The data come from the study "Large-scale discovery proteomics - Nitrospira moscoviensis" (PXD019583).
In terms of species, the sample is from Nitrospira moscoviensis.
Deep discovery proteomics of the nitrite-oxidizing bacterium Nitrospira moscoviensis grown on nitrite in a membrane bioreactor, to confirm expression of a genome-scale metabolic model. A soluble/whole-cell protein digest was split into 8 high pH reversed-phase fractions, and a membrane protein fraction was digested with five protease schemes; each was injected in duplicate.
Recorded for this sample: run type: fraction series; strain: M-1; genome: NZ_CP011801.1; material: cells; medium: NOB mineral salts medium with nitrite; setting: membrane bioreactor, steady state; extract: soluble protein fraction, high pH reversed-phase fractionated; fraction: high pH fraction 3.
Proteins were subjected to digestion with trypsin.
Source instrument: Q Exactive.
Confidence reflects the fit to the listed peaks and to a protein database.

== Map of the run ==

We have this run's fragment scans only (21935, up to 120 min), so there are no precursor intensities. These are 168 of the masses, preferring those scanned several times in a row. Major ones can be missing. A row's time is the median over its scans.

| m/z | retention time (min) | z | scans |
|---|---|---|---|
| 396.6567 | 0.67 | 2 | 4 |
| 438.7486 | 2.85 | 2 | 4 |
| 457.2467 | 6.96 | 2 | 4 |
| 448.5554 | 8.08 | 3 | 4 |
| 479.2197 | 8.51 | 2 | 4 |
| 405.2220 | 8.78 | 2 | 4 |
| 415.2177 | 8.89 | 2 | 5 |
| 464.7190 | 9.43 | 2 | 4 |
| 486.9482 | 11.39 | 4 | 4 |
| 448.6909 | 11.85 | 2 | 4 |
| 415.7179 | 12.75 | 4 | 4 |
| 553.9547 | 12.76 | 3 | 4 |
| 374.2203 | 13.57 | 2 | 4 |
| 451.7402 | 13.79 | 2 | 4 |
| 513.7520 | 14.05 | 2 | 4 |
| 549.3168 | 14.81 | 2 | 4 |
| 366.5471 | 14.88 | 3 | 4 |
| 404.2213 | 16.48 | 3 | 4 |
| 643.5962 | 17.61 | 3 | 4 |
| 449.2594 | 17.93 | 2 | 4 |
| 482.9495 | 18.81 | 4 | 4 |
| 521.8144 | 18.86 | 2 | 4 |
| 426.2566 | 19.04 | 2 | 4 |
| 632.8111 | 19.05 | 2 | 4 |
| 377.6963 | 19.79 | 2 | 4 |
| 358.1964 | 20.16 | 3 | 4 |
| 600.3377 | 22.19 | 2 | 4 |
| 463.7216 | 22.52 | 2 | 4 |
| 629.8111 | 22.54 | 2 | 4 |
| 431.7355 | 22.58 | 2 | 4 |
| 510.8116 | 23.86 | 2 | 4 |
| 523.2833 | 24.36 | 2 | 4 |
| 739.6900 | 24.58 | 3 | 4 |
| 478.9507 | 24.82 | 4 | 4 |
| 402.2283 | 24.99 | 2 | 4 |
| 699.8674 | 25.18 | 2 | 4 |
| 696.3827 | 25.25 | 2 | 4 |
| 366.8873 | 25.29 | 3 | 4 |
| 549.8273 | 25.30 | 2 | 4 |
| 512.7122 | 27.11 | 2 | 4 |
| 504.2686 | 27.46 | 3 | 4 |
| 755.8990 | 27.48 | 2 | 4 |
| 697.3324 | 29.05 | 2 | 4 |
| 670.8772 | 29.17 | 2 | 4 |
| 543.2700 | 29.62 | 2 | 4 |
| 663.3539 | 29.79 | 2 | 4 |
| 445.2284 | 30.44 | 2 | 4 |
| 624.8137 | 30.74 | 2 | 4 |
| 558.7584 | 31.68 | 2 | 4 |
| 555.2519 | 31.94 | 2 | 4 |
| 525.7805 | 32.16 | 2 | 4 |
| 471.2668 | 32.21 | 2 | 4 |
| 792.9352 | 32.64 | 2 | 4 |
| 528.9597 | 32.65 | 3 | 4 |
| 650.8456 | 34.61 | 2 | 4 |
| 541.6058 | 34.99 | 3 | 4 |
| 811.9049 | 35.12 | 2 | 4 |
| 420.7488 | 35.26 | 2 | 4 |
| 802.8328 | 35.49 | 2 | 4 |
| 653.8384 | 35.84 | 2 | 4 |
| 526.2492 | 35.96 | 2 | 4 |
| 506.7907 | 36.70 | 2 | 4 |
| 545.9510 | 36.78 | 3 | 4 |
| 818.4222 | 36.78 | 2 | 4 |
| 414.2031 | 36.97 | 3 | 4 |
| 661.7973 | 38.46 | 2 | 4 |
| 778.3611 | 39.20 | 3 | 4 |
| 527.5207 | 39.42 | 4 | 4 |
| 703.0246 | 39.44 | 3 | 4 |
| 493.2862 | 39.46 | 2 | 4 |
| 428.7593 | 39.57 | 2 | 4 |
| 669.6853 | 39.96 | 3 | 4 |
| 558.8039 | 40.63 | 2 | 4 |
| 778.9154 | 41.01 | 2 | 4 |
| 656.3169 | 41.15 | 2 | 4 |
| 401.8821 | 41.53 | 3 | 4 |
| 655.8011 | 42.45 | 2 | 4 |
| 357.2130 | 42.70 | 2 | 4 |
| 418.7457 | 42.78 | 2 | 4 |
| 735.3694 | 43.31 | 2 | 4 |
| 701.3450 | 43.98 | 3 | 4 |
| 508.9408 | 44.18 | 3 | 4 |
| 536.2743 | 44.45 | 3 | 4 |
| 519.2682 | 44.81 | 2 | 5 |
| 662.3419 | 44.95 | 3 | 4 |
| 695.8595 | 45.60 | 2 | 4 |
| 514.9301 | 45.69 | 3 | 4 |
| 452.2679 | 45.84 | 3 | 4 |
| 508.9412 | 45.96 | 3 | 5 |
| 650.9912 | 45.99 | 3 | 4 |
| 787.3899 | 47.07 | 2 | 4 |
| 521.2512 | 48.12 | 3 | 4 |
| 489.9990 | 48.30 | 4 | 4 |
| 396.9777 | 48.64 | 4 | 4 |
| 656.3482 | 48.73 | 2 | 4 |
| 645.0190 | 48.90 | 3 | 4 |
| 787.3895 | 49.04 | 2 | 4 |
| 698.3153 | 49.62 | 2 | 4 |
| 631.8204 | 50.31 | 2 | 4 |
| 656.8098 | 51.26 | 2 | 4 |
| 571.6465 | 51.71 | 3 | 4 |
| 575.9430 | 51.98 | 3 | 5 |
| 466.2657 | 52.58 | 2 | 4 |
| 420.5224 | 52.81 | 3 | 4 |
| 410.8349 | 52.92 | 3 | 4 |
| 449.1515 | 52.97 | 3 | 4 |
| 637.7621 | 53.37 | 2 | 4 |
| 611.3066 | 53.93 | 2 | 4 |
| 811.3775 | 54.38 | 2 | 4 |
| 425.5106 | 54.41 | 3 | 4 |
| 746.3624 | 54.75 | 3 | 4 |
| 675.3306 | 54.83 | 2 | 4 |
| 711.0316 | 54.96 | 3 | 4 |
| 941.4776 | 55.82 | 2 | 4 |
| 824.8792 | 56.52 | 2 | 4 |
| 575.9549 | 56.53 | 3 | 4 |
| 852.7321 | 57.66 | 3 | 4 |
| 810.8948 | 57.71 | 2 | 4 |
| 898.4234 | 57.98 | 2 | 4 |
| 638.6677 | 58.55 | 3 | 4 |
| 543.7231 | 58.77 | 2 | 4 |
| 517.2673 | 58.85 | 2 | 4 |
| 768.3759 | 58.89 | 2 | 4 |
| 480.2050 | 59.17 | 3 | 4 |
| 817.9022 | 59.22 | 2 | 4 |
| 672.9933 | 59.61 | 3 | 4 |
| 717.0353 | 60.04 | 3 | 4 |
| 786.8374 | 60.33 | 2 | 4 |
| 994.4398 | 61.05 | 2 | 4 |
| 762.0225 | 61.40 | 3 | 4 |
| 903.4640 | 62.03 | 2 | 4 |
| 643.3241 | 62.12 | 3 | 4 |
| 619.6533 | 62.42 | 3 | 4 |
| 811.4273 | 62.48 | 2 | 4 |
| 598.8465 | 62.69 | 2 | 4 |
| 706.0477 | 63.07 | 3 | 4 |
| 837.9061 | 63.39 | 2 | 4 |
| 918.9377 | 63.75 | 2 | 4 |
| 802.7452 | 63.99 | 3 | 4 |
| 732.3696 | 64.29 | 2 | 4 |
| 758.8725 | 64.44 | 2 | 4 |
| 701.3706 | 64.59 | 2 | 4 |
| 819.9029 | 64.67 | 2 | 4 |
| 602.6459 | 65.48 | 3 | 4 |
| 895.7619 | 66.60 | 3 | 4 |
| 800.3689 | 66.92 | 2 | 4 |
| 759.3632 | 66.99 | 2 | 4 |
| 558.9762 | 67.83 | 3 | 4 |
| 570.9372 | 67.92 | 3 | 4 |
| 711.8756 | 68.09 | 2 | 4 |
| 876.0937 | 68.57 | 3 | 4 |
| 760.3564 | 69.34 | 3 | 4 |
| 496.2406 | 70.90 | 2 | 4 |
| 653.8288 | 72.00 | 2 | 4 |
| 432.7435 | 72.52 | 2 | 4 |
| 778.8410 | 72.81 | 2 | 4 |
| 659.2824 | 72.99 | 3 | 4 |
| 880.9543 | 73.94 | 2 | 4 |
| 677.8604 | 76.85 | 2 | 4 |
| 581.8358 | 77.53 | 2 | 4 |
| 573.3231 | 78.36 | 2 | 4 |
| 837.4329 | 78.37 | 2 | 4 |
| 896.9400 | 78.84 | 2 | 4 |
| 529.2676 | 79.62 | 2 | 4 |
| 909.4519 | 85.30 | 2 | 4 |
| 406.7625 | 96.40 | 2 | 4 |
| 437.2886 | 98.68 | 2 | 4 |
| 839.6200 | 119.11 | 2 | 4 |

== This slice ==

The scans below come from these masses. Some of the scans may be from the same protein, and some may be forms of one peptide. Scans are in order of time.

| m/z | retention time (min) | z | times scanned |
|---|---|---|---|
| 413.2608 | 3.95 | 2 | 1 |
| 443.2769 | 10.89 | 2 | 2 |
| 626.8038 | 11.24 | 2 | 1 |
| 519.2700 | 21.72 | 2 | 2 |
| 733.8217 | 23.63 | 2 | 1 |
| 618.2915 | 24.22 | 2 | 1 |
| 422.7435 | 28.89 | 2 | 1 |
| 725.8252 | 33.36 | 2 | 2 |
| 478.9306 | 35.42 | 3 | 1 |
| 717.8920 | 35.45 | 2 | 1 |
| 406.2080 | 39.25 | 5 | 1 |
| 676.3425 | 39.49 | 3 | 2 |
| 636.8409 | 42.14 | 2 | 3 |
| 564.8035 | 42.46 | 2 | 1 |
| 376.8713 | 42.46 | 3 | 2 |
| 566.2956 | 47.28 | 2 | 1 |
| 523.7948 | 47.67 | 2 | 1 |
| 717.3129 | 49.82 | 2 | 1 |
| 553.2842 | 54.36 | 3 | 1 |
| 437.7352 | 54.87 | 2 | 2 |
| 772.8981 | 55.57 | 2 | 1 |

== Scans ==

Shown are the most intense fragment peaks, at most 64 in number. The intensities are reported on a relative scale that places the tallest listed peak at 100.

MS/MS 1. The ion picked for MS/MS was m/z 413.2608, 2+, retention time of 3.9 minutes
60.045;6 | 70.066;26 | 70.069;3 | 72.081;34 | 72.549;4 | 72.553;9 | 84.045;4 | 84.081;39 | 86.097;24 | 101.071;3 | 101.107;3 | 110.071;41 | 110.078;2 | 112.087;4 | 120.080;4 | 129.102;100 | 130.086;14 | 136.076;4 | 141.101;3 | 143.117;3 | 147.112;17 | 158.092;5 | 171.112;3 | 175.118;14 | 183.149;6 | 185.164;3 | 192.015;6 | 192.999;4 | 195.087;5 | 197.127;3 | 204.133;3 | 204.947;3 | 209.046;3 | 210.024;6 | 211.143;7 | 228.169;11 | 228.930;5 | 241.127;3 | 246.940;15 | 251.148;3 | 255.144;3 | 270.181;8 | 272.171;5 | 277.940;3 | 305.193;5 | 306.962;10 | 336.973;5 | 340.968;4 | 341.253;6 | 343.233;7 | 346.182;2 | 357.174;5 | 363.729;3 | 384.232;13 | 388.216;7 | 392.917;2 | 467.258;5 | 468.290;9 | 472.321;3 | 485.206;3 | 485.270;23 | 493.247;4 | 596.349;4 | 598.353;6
Peaks accounted for: 147.112 y1 +K; 388.216 y4 +PGS; 485.270 y5 +P; 598.353 y6 +I; 363.729 y7(2+) +K; 228.169 b2 +VK; 341.253 b3 +I; 129.102 y1-H2O; 130.086 y1-NH3; 467.258 y5-H2O; 211.143 b2-NH3; 60.045 S immonium; 70.066 P immonium; 72.081 V immonium; 84.081 K-NH3 immonium; 86.097 L/I immonium; 101.107 K immonium
Peptide: VKIPPGSK (prob. 0.99)
Protein: Chaperone protein DnaJ (dnaJ, A0A0K2GHP4)

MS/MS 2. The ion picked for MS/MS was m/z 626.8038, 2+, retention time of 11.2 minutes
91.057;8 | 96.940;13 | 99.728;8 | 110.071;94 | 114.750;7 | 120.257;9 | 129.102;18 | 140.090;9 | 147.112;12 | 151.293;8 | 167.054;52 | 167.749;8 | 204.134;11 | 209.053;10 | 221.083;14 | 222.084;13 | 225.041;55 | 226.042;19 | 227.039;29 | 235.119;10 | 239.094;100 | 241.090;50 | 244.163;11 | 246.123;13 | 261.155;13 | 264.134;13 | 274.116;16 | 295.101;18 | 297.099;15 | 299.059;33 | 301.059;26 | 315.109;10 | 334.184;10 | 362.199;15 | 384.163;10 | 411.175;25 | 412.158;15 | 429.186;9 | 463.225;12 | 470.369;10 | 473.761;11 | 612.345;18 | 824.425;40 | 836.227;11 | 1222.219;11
Peaks accounted for: 147.112 y1 +K; 204.134 y2 +G; 261.155 y3 +G; 362.199 y4 +T; 612.345 y6 +LH; 824.425 y8 +PD; 429.186 b3 +QYH; 129.102 y1-H2O; 274.116 b2-H2O; 411.175 b3-H2O; 412.158 b3-NH3; 264.134 a2; 463.225 int. HPDL; 110.071 H immonium
Peptide: QYHPDLHTGGK (prob. 0.99)
Protein: Chaperone protein DnaJ (dnaJ, A0A0K2GHP4)

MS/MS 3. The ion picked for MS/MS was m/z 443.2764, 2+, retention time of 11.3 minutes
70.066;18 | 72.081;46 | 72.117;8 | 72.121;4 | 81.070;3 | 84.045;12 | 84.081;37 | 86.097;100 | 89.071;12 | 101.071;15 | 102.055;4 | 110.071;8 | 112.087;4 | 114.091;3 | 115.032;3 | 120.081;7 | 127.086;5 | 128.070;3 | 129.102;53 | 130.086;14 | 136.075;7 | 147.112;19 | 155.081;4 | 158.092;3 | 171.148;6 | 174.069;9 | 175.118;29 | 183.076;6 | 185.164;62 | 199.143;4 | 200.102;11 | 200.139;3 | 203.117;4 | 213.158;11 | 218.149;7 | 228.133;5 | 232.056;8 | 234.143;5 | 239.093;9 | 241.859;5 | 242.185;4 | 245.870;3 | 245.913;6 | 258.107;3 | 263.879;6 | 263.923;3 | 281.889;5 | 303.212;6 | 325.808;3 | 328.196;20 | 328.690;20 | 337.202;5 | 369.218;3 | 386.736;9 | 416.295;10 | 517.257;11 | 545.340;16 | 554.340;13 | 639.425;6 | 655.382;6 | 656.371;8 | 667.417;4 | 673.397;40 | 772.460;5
Peaks accounted for: 175.118 y1 +R; 303.212 y2 +K; 416.295 y3 +L; 545.340 y4 +E; 673.397 y5 +Q; 337.202 y5(2+); 772.460 y6 +V; 386.736 y6(2+); 213.158 b2 +LV; 158.092 y1-NH3; 655.382 y5-H2O; 656.371 y5-NH3; 328.196 y5-H2O(2+); 328.690 y5-NH3(2+); 185.164 a2; 200.139 int. VQ-CO; 228.133 int. VQ; 242.185 int. LK; 258.107 int. QE; 72.081 V immonium; 84.045 E-H2O immonium; 84.081 K-NH3 immonium; 86.097 L/I immonium; 101.071 Q immonium; 102.055 E immonium; 112.087 R-NH3 immonium
Peptide: LVQELKR (prob. 0.99)
Protein: Putative Cell division protein ZapB (NITMOv2_4173, A0A0K2GHV9)

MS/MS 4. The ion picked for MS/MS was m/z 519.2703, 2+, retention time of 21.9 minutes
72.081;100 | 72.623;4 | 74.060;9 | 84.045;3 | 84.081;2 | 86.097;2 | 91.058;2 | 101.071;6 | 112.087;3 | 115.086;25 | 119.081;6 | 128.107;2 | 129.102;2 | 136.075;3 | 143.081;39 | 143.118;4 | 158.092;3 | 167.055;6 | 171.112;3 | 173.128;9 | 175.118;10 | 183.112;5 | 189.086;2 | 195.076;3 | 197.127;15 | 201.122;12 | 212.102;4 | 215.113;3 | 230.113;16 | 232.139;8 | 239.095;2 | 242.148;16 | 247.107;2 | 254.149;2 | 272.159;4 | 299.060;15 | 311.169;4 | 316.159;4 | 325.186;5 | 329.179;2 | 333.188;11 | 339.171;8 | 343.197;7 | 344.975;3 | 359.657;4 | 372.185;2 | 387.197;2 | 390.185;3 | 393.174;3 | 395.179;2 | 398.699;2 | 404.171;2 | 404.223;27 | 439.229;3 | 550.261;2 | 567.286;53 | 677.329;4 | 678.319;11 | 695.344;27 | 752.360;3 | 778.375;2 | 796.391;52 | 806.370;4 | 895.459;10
Peaks accounted for: 175.118 y1 +R; 232.139 y2 +G; 333.188 y3 +T; 404.223 y4 +A; 567.286 y5 +Y; 695.344 y6 +Q; 796.391 y7 +T; 398.699 y7(2+); 895.459 y8 +V; 143.081 b2 +AA; 242.148 b3 +V; 343.197 b4 +T; 158.092 y1-NH3; 215.113 y2-NH3; 316.159 y3-NH3; 387.197 y4-NH3; 550.261 y5-NH3; 677.329 y6-H2O; 678.319 y6-NH3; 339.171 y6-H2O(2+); 778.375 y7-H2O; 390.185 y7-NH3(2+); 439.229 y8-H2O(2+); 325.186 b4-H2O; 115.086 a2; 143.118 int. AV-CO; 171.112 int. AV; 173.128 int. VT-CO; 183.112 int. VT-H2O; 201.122 int. VT; 212.102 int. TQ-H2O; 230.113 int. TQ; 254.149 int. AVT-H2O; 272.159 int. AVT; 311.169 int. VTQ-H2O; 329.179 int. VTQ; 393.174 int. TQY; 72.081 V immonium; 74.060 T immonium; 84.045 Q-NH3 immonium; 101.071 Q immonium; 112.087 R-NH3 immonium; 136.075 Y immonium
Peptide: AAVTQYATGR (prob. 0.99)
Protein: Small ribosomal subunit protein uS9 (rpsI, A0A0K2GB35)

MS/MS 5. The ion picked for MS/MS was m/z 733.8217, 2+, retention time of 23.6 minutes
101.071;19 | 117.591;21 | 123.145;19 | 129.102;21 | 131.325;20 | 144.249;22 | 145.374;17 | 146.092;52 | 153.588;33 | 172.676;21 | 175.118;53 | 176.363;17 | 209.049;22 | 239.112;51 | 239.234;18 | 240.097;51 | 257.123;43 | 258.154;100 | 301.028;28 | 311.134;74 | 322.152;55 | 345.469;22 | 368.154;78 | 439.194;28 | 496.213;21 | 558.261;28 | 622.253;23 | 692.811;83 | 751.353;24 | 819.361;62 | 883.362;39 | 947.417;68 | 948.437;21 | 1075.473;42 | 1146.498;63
Peaks accounted for: 175.118 y1 +R; 322.152 y2 +M(+15.99); 622.253 y6; 883.362 y9 +GGF; 257.123 b2 +QQ; 258.154 y2-CH4SO; 558.261 y6-CH4SO; 239.112 b2-H2O; 240.097 b2-NH3; 311.134 b3-NH3; 368.154 b4-NH3; 439.194 b5-NH3; 496.213 b6-NH3; 101.071 a1
Peptide: QQAGAGAGGFGGADM(+15.99)R (prob. 0.90)
Protein: Chaperone protein DnaJ (dnaJ, A0A0K2GHP4)

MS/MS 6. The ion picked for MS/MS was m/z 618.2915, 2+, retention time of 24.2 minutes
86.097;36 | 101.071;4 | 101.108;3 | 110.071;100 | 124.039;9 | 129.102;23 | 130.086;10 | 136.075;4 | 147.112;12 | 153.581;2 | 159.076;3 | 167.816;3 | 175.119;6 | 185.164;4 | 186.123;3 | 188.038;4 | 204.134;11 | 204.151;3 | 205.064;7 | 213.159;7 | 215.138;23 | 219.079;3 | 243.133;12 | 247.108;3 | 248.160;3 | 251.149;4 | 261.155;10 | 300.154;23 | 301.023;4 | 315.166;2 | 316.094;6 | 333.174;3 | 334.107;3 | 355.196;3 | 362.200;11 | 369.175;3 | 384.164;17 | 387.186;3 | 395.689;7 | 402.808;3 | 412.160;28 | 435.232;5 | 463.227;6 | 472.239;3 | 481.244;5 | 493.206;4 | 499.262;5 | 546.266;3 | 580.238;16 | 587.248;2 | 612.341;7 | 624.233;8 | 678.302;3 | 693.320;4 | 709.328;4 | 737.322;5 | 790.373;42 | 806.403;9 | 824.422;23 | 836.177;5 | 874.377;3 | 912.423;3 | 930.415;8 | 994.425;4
Relative to scan 2, the neutral mass is about 17.02 Da lighter. The peaks in common include scan 2's y1, y2, y3, y4, y6 and y8. Moved by the same mass: that scan's b3 to 412.160.
Peaks accounted for: 147.112 y1 +K; 204.134 y2 +G; 261.155 y3 +G; 362.200 y4 +T; 499.262 y5 +H; 612.341 y6 +L; 824.422 y8 +PD; 481.244 y9(2+) +H; 412.160 b3 +(-17.03)-QYH; 624.233 b5 +PD; 737.322 b6 +L; 874.377 b7 +H; 129.102 y1-H2O; 130.086 y1-NH3; 186.123 y2-H2O; 806.403 y8-H2O; 472.239 y9-H2O(2+); 247.108 a2; 384.164 a3; 709.328 a6; 159.076 int. TG; 251.149 int. LH; 463.227 int. HPDL; 86.097 L/I immonium; 101.071 Q immonium; 101.108 K immonium; 110.071 H immonium; 136.075 Y immonium
Peptide: (-17.03)-QYHPDLHTGGK (prob. 0.99)
Protein: Chaperone protein DnaJ (dnaJ, A0A0K2GHP4)

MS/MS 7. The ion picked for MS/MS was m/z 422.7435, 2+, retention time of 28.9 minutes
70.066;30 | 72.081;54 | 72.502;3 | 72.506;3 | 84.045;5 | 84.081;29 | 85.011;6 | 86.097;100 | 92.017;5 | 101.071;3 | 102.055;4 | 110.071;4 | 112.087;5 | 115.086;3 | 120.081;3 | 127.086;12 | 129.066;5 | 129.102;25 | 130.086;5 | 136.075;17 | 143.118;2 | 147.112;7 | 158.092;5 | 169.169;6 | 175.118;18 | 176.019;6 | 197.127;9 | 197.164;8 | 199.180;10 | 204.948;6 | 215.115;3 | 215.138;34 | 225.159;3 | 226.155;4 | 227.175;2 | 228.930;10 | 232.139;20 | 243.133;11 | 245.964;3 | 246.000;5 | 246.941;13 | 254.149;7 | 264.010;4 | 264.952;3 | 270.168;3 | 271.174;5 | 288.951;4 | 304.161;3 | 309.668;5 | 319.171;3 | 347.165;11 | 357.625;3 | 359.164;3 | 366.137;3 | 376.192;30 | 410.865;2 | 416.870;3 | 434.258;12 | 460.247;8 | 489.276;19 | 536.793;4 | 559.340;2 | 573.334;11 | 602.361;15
Peaks accounted for: 175.118 y1 +R; 232.139 y2 +G; 319.171 y3 +S; 376.192 y4 +G; 489.276 y5 +L; 602.361 y6 +L; 243.133 b2 +EI; 158.092 y1-NH3; 215.115 y2-NH3; 359.164 y4-NH3; 102.055 a1; 215.138 a2; 84.045 E-H2O immonium; 86.097 L/I immonium; 112.087 R-NH3 immonium
Peptide: EILLGSGR (prob. 0.90)
Protein: AmmeMemoRadiSam system protein B (NITMOv2_3296, A0A0K2GFQ7)

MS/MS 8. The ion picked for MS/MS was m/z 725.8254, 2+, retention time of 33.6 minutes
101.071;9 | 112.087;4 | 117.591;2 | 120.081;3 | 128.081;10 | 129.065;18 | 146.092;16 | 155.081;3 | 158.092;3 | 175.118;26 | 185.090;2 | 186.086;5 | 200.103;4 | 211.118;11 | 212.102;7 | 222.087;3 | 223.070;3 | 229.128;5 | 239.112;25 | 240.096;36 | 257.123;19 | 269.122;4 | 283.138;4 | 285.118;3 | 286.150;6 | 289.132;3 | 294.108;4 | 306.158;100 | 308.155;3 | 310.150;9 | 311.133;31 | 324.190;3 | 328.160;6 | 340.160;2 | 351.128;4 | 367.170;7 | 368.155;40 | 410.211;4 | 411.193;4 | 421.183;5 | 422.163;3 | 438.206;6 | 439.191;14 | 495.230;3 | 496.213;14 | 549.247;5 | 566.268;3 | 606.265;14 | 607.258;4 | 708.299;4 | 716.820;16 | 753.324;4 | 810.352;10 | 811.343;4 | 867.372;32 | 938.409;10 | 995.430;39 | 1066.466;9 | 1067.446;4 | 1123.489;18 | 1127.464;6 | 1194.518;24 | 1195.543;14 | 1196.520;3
Compared with scan 5, this peptide measures about 15.99 Da lighter. The peaks in common include scan 5's b2 and y1. Moved by the same mass: that scan's y2 to 306.158, y6 to 606.265, y9 to 867.372.
Peaks accounted for: 175.118 y1 +R; 306.158 y2 +M; 421.183 y3 +D; 549.247 y5 +GA; 606.265 y6 +G; 753.324 y7 +F; 810.352 y8 +G; 867.372 y9 +G; 938.409 y10 +A; 995.430 y11 +G; 1066.466 y12 +A; 1123.489 y13 +G; 1194.518 y14 +A; 257.123 b2 +QQ; 328.160 b3 +A; 158.092 y1-NH3; 289.132 y2-NH3; 239.112 b2-H2O; 240.096 b2-NH3; 310.150 b3-H2O; 311.133 b3-NH3; 367.170 b4-H2O; 368.155 b4-NH3; 438.206 b5-H2O; 439.191 b5-NH3; 495.230 b6-H2O; 496.213 b6-NH3; 566.268 b7-H2O; 101.071 a1; 229.128 a2; 716.820 p-H2O(2+); 129.065 int. AG; 186.086 int. GAG; 200.103 int. QA; 112.087 R-NH3 immonium; 120.081 F immonium
Peptide: QQAGAGAGGFGGADMR (prob. 0.99)
Protein: Chaperone protein DnaJ (dnaJ, A0A0K2GHP4)

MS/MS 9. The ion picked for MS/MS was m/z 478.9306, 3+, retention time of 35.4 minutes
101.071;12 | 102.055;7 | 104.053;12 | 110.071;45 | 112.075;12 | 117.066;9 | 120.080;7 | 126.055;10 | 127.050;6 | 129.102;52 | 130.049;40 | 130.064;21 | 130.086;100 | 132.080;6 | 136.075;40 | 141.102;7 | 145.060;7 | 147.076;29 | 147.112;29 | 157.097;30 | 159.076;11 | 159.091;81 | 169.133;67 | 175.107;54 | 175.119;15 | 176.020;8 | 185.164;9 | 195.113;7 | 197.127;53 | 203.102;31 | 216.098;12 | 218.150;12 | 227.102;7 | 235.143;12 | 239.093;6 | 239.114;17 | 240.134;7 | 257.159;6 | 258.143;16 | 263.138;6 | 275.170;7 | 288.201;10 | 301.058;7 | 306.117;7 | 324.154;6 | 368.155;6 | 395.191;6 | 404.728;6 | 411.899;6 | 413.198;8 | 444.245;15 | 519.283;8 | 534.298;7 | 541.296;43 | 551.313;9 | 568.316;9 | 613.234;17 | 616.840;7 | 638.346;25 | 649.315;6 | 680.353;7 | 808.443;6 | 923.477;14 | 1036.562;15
Peaks accounted for: 147.112 y1 +K; 275.170 y2 +Q; 551.313 y4 +YL; 680.353 y5 +E; 808.443 y6 +K; 404.728 y6(2+); 923.477 y7 +D; 1036.562 y8 +I; 568.316 y9(2+) +V; 616.840 y10(2+) +P; 203.102 b2 +TT; 129.102 y1-H2O; 130.086 y1-NH3; 257.159 y2-H2O; 258.143 y2-NH3; 534.298 y4-NH3; 175.107 a2; 101.071 Q immonium; 102.055 E immonium; 136.075 Y immonium
Peptide: TTPVIDKEYLQK (prob. 0.99)
Protein: Riboflavin synthase (ribE, A0A0K2GFF9)
Likely co-fragmented peptide: HTEMNWPPPEAK (3+, m/z 479.56): 218.150 y2; 368.155 b3; 444.245 y4; 541.296 y5; 613.234 b5; 638.346 y6

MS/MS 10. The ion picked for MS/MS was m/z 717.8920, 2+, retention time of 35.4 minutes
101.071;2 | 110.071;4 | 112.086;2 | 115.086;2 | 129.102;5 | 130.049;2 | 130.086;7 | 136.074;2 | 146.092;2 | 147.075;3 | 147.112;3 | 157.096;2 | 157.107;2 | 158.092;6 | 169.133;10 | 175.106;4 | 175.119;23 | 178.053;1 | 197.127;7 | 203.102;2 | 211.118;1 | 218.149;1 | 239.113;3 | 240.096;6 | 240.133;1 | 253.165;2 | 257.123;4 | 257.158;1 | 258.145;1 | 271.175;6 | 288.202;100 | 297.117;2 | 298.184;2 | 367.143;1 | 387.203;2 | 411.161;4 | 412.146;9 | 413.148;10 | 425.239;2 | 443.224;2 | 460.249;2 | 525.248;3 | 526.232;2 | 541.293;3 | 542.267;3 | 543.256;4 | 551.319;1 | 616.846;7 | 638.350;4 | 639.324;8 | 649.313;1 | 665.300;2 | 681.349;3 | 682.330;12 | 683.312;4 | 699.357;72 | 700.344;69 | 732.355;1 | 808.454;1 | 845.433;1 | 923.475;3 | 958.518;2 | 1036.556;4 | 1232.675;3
Same neutral mass as scan 9, at another charge and at about the same time. The peaks in common include scan 9's b2, y1, y4, y6, y7, y8 and y10(2+).
Peaks accounted for: 147.112 y1 +K; 551.319 y4 +YLQ; 808.454 y6 +KE; 923.475 y7 +D; 1036.556 y8 +I; 1232.675 y10 +PV; 616.846 y10(2+); 203.102 b2 +TT; 129.102 y1-H2O; 130.086 y1-NH3; 257.158 y2-H2O; 258.145 y2-NH3; 175.106 a2; 101.071 Q immonium; 136.074 Y immonium
Peptide: TTPVIDKEYLQK (prob. 0.90)
Protein: Riboflavin synthase (ribE, A0A0K2GFF9)

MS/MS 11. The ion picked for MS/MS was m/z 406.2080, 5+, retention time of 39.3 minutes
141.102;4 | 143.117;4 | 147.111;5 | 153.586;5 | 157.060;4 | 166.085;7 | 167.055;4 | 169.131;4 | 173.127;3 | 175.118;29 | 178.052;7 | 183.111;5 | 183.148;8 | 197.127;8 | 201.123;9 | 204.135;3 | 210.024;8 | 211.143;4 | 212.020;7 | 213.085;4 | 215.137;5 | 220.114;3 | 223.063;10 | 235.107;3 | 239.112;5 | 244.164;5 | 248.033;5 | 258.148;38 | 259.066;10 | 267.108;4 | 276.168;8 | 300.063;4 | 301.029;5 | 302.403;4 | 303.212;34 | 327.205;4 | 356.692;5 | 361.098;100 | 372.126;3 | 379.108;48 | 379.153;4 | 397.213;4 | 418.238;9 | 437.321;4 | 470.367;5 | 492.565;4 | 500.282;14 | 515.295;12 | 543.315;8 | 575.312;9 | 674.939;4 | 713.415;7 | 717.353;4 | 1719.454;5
Peaks accounted for: 175.118 y1 +R; 303.212 y2 +K; 418.238 y3 +D; 515.295 y4 +P; 258.148 y4(2+); 717.353 y6 +SD; 276.168 b2 +FK; 500.282 b4-H2O
Peptide: FKELNEAHEVLSDPDKR (prob. 0.90)
Protein: Chaperone protein DnaJ (dnaJ, A0A0K2GHP4)

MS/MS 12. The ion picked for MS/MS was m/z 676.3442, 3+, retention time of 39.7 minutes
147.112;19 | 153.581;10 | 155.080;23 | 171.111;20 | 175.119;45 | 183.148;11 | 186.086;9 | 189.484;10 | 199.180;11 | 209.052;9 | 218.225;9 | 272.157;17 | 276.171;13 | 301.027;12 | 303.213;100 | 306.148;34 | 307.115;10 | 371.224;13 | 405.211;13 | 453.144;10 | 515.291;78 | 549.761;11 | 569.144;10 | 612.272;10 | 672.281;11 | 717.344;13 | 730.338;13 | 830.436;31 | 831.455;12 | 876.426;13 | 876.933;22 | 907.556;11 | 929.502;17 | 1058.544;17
The same neutral mass as scan 11, at another charge and at about the same time. Recurring here: scan 11's b2, y1, y2, y4 and y6.
Peaks accounted for: 175.119 y1 +R; 303.213 y2 +K; 515.291 y4 +PD; 717.344 y6 +SD; 830.436 y7 +L; 929.502 y8 +V; 1058.544 y9 +E; 876.426 y15(2+); 276.171 b2 +FK; 405.211 b3 +E; 549.761 b9(2+); 876.933 y15(2+) isotope
Peptide: FKELNEAHEVLSDPDKR (prob. 0.99)
Protein: Chaperone protein DnaJ (dnaJ, A0A0K2GHP4)

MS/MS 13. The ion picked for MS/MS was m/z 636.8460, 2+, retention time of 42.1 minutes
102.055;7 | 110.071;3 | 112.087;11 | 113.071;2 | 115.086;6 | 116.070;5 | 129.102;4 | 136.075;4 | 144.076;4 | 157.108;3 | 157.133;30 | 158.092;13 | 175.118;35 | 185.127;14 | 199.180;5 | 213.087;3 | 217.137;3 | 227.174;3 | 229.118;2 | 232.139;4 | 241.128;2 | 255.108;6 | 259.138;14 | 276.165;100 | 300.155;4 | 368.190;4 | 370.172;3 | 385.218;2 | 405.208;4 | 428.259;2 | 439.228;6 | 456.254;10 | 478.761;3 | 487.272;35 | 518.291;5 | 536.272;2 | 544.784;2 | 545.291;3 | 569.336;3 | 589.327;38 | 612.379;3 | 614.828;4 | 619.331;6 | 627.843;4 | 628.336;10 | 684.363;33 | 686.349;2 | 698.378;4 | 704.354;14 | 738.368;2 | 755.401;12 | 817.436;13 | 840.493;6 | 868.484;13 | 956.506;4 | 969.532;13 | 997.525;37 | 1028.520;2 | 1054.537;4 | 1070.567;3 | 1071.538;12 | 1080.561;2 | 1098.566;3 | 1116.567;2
Peaks accounted for: 175.118 y1 +R; 276.165 y2 +T; 405.208 y3 +E; 518.291 y4 +L; 589.327 y5 +A; 704.354 y6 +D; 817.436 y7 +L; 487.272 y8(2+) +R; 544.784 y9(2+) +D; 185.127 b2 +AL; 300.155 b3 +D; 456.254 b4 +R; 569.336 b5 +L; 684.363 b6 +D; 755.401 b7 +A; 868.484 b8 +L; 997.525 b9 +E; 1098.566 b10 +T; 157.108 y1-H2O; 158.092 y1-NH3; 259.138 y2-NH3; 686.349 y6-H2O; 956.506 y8-NH3; 478.761 y8-NH3(2+); 1071.538 y9-NH3; 536.272 y9-NH3(2+); 439.228 b4-NH3; 738.368 b7-NH3; 1080.561 b10-H2O; 157.133 a2; 428.259 a4; 840.493 a8; 969.532 a9; 627.843 p-H2O(2+); 628.336 p-NH3(2+); 229.118 int. LD; 385.218 int. LDR; 102.055 E immonium; 112.087 R-NH3 immonium; 545.291 y9(2+) isotope
Peptide: ALDRLDALETR (prob. 0.99)
Protein: Putative Cell division protein ZapB (NITMOv2_4173, A0A0K2GHV9)

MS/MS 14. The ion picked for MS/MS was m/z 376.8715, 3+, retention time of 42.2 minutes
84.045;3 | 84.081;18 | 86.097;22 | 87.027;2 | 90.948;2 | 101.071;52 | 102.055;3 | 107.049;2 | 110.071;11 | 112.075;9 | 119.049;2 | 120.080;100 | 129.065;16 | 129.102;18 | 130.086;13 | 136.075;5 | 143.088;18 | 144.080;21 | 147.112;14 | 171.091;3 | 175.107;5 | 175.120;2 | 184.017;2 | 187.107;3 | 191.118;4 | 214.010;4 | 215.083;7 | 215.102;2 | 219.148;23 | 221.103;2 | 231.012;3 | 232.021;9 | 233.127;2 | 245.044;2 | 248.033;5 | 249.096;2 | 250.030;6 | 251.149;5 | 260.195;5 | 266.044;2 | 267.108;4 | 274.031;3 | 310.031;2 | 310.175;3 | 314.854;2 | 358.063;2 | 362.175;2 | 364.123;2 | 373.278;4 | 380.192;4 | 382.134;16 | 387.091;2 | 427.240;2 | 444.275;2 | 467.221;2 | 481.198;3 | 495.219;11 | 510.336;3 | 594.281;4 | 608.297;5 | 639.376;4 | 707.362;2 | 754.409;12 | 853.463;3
Peaks accounted for: 147.112 y1 +K; 260.195 y2 +L; 373.278 y3 +L; 510.336 y4 +H; 639.376 y5 +E; 754.409 y6 +D; 853.463 y7 +V; 427.240 y7(2+); 129.065 b2 +GA; 129.102 y1-H2O; 130.086 y1-NH3; 101.071 a2; 187.107 int. VD-CO; 215.102 int. VD; 249.096 int. EH-H2O; 251.149 int. HL; 267.108 int. EH; 364.123 int. DEH-H2O; 380.192 int. EHL; 382.134 int. DEH; 481.198 int. VDEH; 495.219 int. DEHL; 84.045 E-H2O immonium; 84.081 K-NH3 immonium; 86.097 L/I immonium; 102.055 E immonium; 110.071 H immonium; 120.080 F immonium
Peptide: GAFVDEHLLK (prob. 0.99)
Protein: Small ribosomal subunit protein uS19 (rpsS, A0A0K2G9L0)

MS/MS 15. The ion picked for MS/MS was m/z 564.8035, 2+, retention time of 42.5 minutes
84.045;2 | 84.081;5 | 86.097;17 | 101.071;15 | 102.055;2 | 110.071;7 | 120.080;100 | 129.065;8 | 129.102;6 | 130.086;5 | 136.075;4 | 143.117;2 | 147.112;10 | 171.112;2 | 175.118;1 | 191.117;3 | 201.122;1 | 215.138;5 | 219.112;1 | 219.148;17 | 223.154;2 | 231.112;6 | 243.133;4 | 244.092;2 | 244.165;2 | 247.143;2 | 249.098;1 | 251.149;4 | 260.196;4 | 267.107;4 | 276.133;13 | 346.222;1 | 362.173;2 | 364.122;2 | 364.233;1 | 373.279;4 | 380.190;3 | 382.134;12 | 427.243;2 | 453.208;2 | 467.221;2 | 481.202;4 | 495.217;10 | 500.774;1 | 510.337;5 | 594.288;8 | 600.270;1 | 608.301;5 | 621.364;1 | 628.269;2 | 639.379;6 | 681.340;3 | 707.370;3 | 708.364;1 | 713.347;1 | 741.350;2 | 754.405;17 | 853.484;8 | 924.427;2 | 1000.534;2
The same neutral mass as scan 14, at another charge and at about the same time. Recurring here: scan 14's b2, y1, y2, y3, y4, y5, y6 and y7(2+).
Peaks accounted for: 147.112 y1 +K; 260.196 y2 +L; 373.279 y3 +L; 510.337 y4 +H; 639.379 y5 +E; 754.405 y6 +D; 427.243 y7(2+) +V; 1000.534 y8 +F; 500.774 y8(2+); 129.065 b2 +GA; 276.133 b3 +F; 129.102 y1-H2O; 130.086 y1-NH3; 621.364 y5-H2O; 101.071 a2; 191.117 int. AF-CO; 219.112 int. AF; 219.148 int. FV-CO; 223.154 int. HL-CO; 247.143 int. FV; 249.098 int. EH-H2O; 251.149 int. HL; 267.107 int. EH; 364.122 int. DEH-H2O; 364.233 int. HLL; 380.190 int. EHL; 382.134 int. DEH; 481.202 int. VDEH; 495.217 int. DEHL; 84.045 E-H2O immonium; 84.081 K-NH3 immonium; 86.097 L/I immonium; 102.055 E immonium; 110.071 H immonium; 120.080 F immonium
Peptide: GAFVDEHLLK (prob. 0.99)
Protein: Small ribosomal subunit protein uS19 (rpsS, A0A0K2G9L0)

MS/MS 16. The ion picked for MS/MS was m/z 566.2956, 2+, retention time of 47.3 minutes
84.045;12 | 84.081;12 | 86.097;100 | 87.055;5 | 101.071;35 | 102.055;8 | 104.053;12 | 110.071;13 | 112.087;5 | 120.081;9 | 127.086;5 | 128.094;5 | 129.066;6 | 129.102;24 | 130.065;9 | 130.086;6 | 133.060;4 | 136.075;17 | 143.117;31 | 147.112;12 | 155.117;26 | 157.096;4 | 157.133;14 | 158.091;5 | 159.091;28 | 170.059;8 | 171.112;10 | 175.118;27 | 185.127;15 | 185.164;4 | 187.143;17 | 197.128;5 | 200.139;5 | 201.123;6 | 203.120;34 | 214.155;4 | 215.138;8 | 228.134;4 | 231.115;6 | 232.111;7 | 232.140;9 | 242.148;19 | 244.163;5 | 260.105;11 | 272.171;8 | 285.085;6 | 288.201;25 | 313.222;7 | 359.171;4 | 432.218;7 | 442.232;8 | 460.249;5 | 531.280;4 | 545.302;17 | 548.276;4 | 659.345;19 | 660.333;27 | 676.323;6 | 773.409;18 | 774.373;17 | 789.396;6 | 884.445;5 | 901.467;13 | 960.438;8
Peaks accounted for: 175.118 y1 +R; 232.140 y2 +G; 432.218 y4 +AE; 545.302 y5 +L; 660.333 y6 +D; 773.409 y7 +I; 901.467 y8 +Q; 231.115 b2 +VM; 359.171 b3 +Q; 158.091 y1-NH3; 884.445 y8-NH3; 442.232 y8-H2O(2+); 203.120 a2; 84.045 E-H2O immonium; 86.097 L/I immonium; 101.071 Q immonium; 102.055 E immonium; 104.053 M immonium; 112.087 R-NH3 immonium
Peptide: VMQIDLAEGR (prob. 0.90)
Protein: Probable endolytic peptidoglycan transglycosylase RlpA (rlpA, A0A0K2GDM7)

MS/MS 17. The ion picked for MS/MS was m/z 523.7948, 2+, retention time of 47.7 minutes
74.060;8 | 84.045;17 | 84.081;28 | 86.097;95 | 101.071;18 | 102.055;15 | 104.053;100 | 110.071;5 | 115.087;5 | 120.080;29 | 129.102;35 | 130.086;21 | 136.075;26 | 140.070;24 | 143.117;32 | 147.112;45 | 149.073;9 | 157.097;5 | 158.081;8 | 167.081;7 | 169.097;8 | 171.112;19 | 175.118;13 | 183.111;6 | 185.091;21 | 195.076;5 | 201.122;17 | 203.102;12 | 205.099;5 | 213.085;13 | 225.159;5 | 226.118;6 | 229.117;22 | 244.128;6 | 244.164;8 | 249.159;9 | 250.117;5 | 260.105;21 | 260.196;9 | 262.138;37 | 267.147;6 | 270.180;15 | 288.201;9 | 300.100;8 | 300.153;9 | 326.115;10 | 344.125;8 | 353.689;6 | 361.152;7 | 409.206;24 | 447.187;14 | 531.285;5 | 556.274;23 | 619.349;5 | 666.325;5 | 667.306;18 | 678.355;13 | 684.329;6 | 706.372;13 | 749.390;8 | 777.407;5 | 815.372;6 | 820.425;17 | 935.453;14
Peaks accounted for: 147.112 y1 +K; 260.196 y2 +L; 706.372 y6; 353.689 y6(2+); 777.407 y7 +A; 171.112 b2 +GL; 270.180 b3 +V; 129.102 y1-H2O; 130.086 y1-NH3; 143.117 a2; 447.187 int. PAYD; 84.081 K-NH3 immonium; 86.097 L/I immonium; 136.075 Y immonium
Peptide: GLVAPAYDLK (prob. 0.99)
Protein: AmmeMemoRadiSam system protein B (NITMOv2_3296, A0A0K2GFQ7)
Likely co-fragmented peptide: IDAAFNELR (2+, m/z 524.77): 175.118 y1; 229.117 b2; 288.201 y2; 300.153 b3; 531.285 y4; 678.355 y5; 749.390 y6; 820.425 y7; 935.453 y8

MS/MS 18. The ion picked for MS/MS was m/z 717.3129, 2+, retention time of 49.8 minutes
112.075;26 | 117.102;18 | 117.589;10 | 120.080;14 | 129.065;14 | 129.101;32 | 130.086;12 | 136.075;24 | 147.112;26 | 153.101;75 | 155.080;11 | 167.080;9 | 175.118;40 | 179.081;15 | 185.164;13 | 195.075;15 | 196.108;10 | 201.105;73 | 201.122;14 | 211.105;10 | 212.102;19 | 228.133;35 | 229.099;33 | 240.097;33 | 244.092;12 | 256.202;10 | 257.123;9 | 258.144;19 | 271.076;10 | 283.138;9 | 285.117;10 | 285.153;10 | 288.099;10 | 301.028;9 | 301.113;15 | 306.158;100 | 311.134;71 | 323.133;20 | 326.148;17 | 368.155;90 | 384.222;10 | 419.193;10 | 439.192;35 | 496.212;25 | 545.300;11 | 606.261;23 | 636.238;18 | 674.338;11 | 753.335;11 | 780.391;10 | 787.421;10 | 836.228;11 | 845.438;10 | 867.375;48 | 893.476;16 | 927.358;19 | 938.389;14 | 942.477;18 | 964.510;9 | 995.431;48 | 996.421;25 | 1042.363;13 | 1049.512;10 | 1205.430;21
Relative to scan 8, the neutral mass is about 17.02 Da lighter. Shared peaks include that scan's y1, y2, y6, y7, y9 and y11. Shifted by that mass: scan 8's b2 to 240.097, b3 to 311.134.
Peaks accounted for: 175.118 y1 +R; 306.158 y2 +M; 606.261 y6; 753.335 y7 +F; 867.375 y9 +GG; 995.431 y11 +GA; 240.097 b2 +(-17.03)-QQ; 311.134 b3 +A; 368.155 b4 +G; 439.192 b5 +A; 496.212 b6 +G; 996.421 b13-NH3; 212.102 a2; 283.138 a3; 129.065 int. AG; 244.092 int. GAD; 257.123 int. QAG; 301.113 int. GGAD; 120.080 F immonium
Peptide: (-17.03)-QQAGAGAGGFGGADMR (prob. 0.99)
Protein: Chaperone protein DnaJ (dnaJ, A0A0K2GHP4)

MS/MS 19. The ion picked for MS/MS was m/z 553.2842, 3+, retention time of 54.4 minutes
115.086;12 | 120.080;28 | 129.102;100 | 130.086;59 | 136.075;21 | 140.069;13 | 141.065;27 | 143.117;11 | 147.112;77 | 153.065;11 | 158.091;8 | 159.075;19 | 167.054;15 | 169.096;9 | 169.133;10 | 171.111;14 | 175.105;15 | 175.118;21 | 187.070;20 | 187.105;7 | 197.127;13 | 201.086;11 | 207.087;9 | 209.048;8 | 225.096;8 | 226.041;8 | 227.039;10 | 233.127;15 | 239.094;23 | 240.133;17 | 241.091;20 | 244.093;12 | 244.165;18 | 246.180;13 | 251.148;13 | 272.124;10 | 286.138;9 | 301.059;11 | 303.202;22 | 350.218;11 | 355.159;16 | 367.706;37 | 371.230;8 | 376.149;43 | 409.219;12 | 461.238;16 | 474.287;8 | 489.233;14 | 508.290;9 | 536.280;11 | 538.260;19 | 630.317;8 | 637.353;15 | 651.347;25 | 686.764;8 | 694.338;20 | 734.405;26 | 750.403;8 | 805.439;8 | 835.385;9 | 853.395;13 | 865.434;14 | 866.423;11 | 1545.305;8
Peaks accounted for: 147.112 y1 +K; 246.180 y2 +V; 474.287 y4 +DL; 637.353 y5 +Y; 734.405 y6 +P; 367.706 y6(2+); 805.439 y7 +A; 630.317 y11(2+); 187.070 b2 +AD; 286.138 b3 +V; 536.280 b5 +IH; 853.395 b8 +STE; 129.102 y1-H2O; 130.086 y1-NH3; 835.385 b8-H2O; 159.075 a2; 350.218 int. VIH; 376.149 int. PYD; 489.233 int. PYDL; 136.075 Y immonium
Peptide: ADVIHSTEAPYDLVK (prob. 0.99)
Protein: UDP-N-acetylglucosamine 1-carboxyvinyltransferase (murA, A0A0K2G8H1)

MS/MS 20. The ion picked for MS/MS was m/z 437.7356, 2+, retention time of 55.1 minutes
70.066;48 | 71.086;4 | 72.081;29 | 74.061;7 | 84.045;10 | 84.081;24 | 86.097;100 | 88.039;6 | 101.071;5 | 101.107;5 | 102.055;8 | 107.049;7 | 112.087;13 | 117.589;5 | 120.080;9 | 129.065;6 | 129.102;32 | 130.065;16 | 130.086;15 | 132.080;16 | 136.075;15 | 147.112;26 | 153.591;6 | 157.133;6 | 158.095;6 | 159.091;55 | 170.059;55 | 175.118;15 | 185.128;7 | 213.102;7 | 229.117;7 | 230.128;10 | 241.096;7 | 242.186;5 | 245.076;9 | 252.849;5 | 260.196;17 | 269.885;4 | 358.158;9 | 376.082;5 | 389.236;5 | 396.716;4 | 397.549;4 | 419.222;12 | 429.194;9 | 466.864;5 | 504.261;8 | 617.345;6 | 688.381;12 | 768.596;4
Peaks accounted for: 147.112 y1 +K; 260.196 y2 +L; 389.236 y3 +E; 504.261 y4 +D; 617.345 y5 +I; 688.381 y6 +A; 129.102 y1-H2O; 130.086 y1-NH3; 242.186 y2-H2O; 230.128 a2; 358.158 int. IDE; 429.194 int. AIDE; 84.045 E-H2O immonium; 84.081 K-NH3 immonium; 86.097 L/I immonium; 88.039 D immonium; 101.107 K immonium; 102.055 E immonium; 159.091 W immonium
Peptide: WAIDELK (prob. 0.99)
Protein: Molybdopterin synthase catalytic subunit (NITMOv2_1438, A0A0K2GA93)

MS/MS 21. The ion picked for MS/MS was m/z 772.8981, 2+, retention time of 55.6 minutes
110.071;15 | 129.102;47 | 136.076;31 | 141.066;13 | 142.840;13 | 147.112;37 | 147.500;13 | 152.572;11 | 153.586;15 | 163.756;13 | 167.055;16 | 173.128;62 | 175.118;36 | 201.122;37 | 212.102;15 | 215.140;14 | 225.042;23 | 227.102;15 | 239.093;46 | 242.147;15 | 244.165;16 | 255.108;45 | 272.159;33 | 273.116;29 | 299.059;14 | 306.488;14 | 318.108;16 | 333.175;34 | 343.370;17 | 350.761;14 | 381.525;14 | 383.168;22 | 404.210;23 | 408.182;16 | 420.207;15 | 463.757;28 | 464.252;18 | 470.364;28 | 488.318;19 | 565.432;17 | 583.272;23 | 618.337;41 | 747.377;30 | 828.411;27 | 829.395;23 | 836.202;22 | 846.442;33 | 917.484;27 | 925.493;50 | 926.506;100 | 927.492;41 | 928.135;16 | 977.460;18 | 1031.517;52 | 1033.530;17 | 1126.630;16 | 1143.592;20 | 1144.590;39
Peaks accounted for: 147.112 y1 +K; 333.175 y3 +GE; 404.210 y4 +A; 618.337 y6 +TL; 747.377 y7 +E; 846.442 y8 +V; 917.484 y9 +A; 1031.517 y10 +N; 1144.590 y11 +L; 273.116 b3 +NGT; 129.102 y1-H2O; 255.108 b3-H2O; 383.168 b4-H2O; 242.147 int. LAG
Peptide: NGTQLNAVETLAGEK (prob. 0.99)
Protein: DUF1318 domain-containing protein (NITMOv2_1007, A0A0K2G9B1)

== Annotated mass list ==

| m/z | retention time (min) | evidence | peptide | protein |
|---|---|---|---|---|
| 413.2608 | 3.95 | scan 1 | VKIPPGSK | dnaJ |
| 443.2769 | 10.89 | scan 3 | LVQELKR | Putative Cell division protein ZapB (A0A0K2GHV9) |
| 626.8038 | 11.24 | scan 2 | QYHPDLHTGGK | dnaJ |
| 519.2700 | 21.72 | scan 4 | AAVTQYATGR | rpsI |
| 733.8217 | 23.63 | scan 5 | QQAGAGAGGFGGADM(+15.99)R | dnaJ |
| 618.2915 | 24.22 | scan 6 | (-17.03)-QYHPDLHTGGK | dnaJ |
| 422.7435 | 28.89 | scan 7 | EILLGSGR | AmmeMemoRadiSam system protein B (A0A0K2GFQ7) |
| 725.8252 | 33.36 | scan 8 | QQAGAGAGGFGGADMR | dnaJ |
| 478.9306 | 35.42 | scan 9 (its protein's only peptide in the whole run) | TTPVIDKEYLQK | ribE (rests on one peptide) |
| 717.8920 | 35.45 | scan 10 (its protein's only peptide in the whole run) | TTPVIDKEYLQK | ribE (rests on one peptide) |
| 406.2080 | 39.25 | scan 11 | FKELNEAHEVLSDPDKR | dnaJ |
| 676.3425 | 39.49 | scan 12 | FKELNEAHEVLSDPDKR | dnaJ |
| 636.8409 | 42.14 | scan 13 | ALDRLDALETR | Putative Cell division protein ZapB (A0A0K2GHV9) |
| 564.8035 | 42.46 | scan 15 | GAFVDEHLLK | rpsS |
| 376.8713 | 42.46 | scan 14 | GAFVDEHLLK | rpsS |
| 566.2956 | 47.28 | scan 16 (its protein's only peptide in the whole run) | VMQIDLAEGR | rlpA (rests on one peptide) |
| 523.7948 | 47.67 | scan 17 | GLVAPAYDLK | AmmeMemoRadiSam system protein B (A0A0K2GFQ7) |
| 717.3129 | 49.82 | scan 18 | (-17.03)-QQAGAGAGGFGGADMR | dnaJ |
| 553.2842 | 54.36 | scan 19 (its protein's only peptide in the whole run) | ADVIHSTEAPYDLVK | murA (rests on one peptide) |
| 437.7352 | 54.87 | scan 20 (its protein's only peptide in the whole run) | WAIDELK | Molybdopterin synthase catalytic subunit (A0A0K2GA93) (rests on one peptide) |
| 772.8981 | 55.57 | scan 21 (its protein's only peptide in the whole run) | NGTQLNAVETLAGEK | DUF1318 domain-containing protein (A0A0K2G9B1) (rests on one peptide) |

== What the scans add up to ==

- Scans 1, 2, 5, 6, 8, 11, 12 and 18: 4 peptides of Chaperone protein DnaJ (dnaJ, A0A0K2GHP4). These scans cover residues 33-43, 51-67, 88-103 and 274-281 of its 345 residues.
- Scans 3 and 13: 2 peptides of Putative Cell division protein ZapB (NITMOv2_4173, A0A0K2GHV9). These scans cover residues 2-12 and 19-25 of its 84 residues.
- Scans 7 and 17: 2 peptides of AmmeMemoRadiSam system protein B (NITMOv2_3296, A0A0K2GFQ7). These scans cover residues 162-171 and 300-307 of its 414 residues.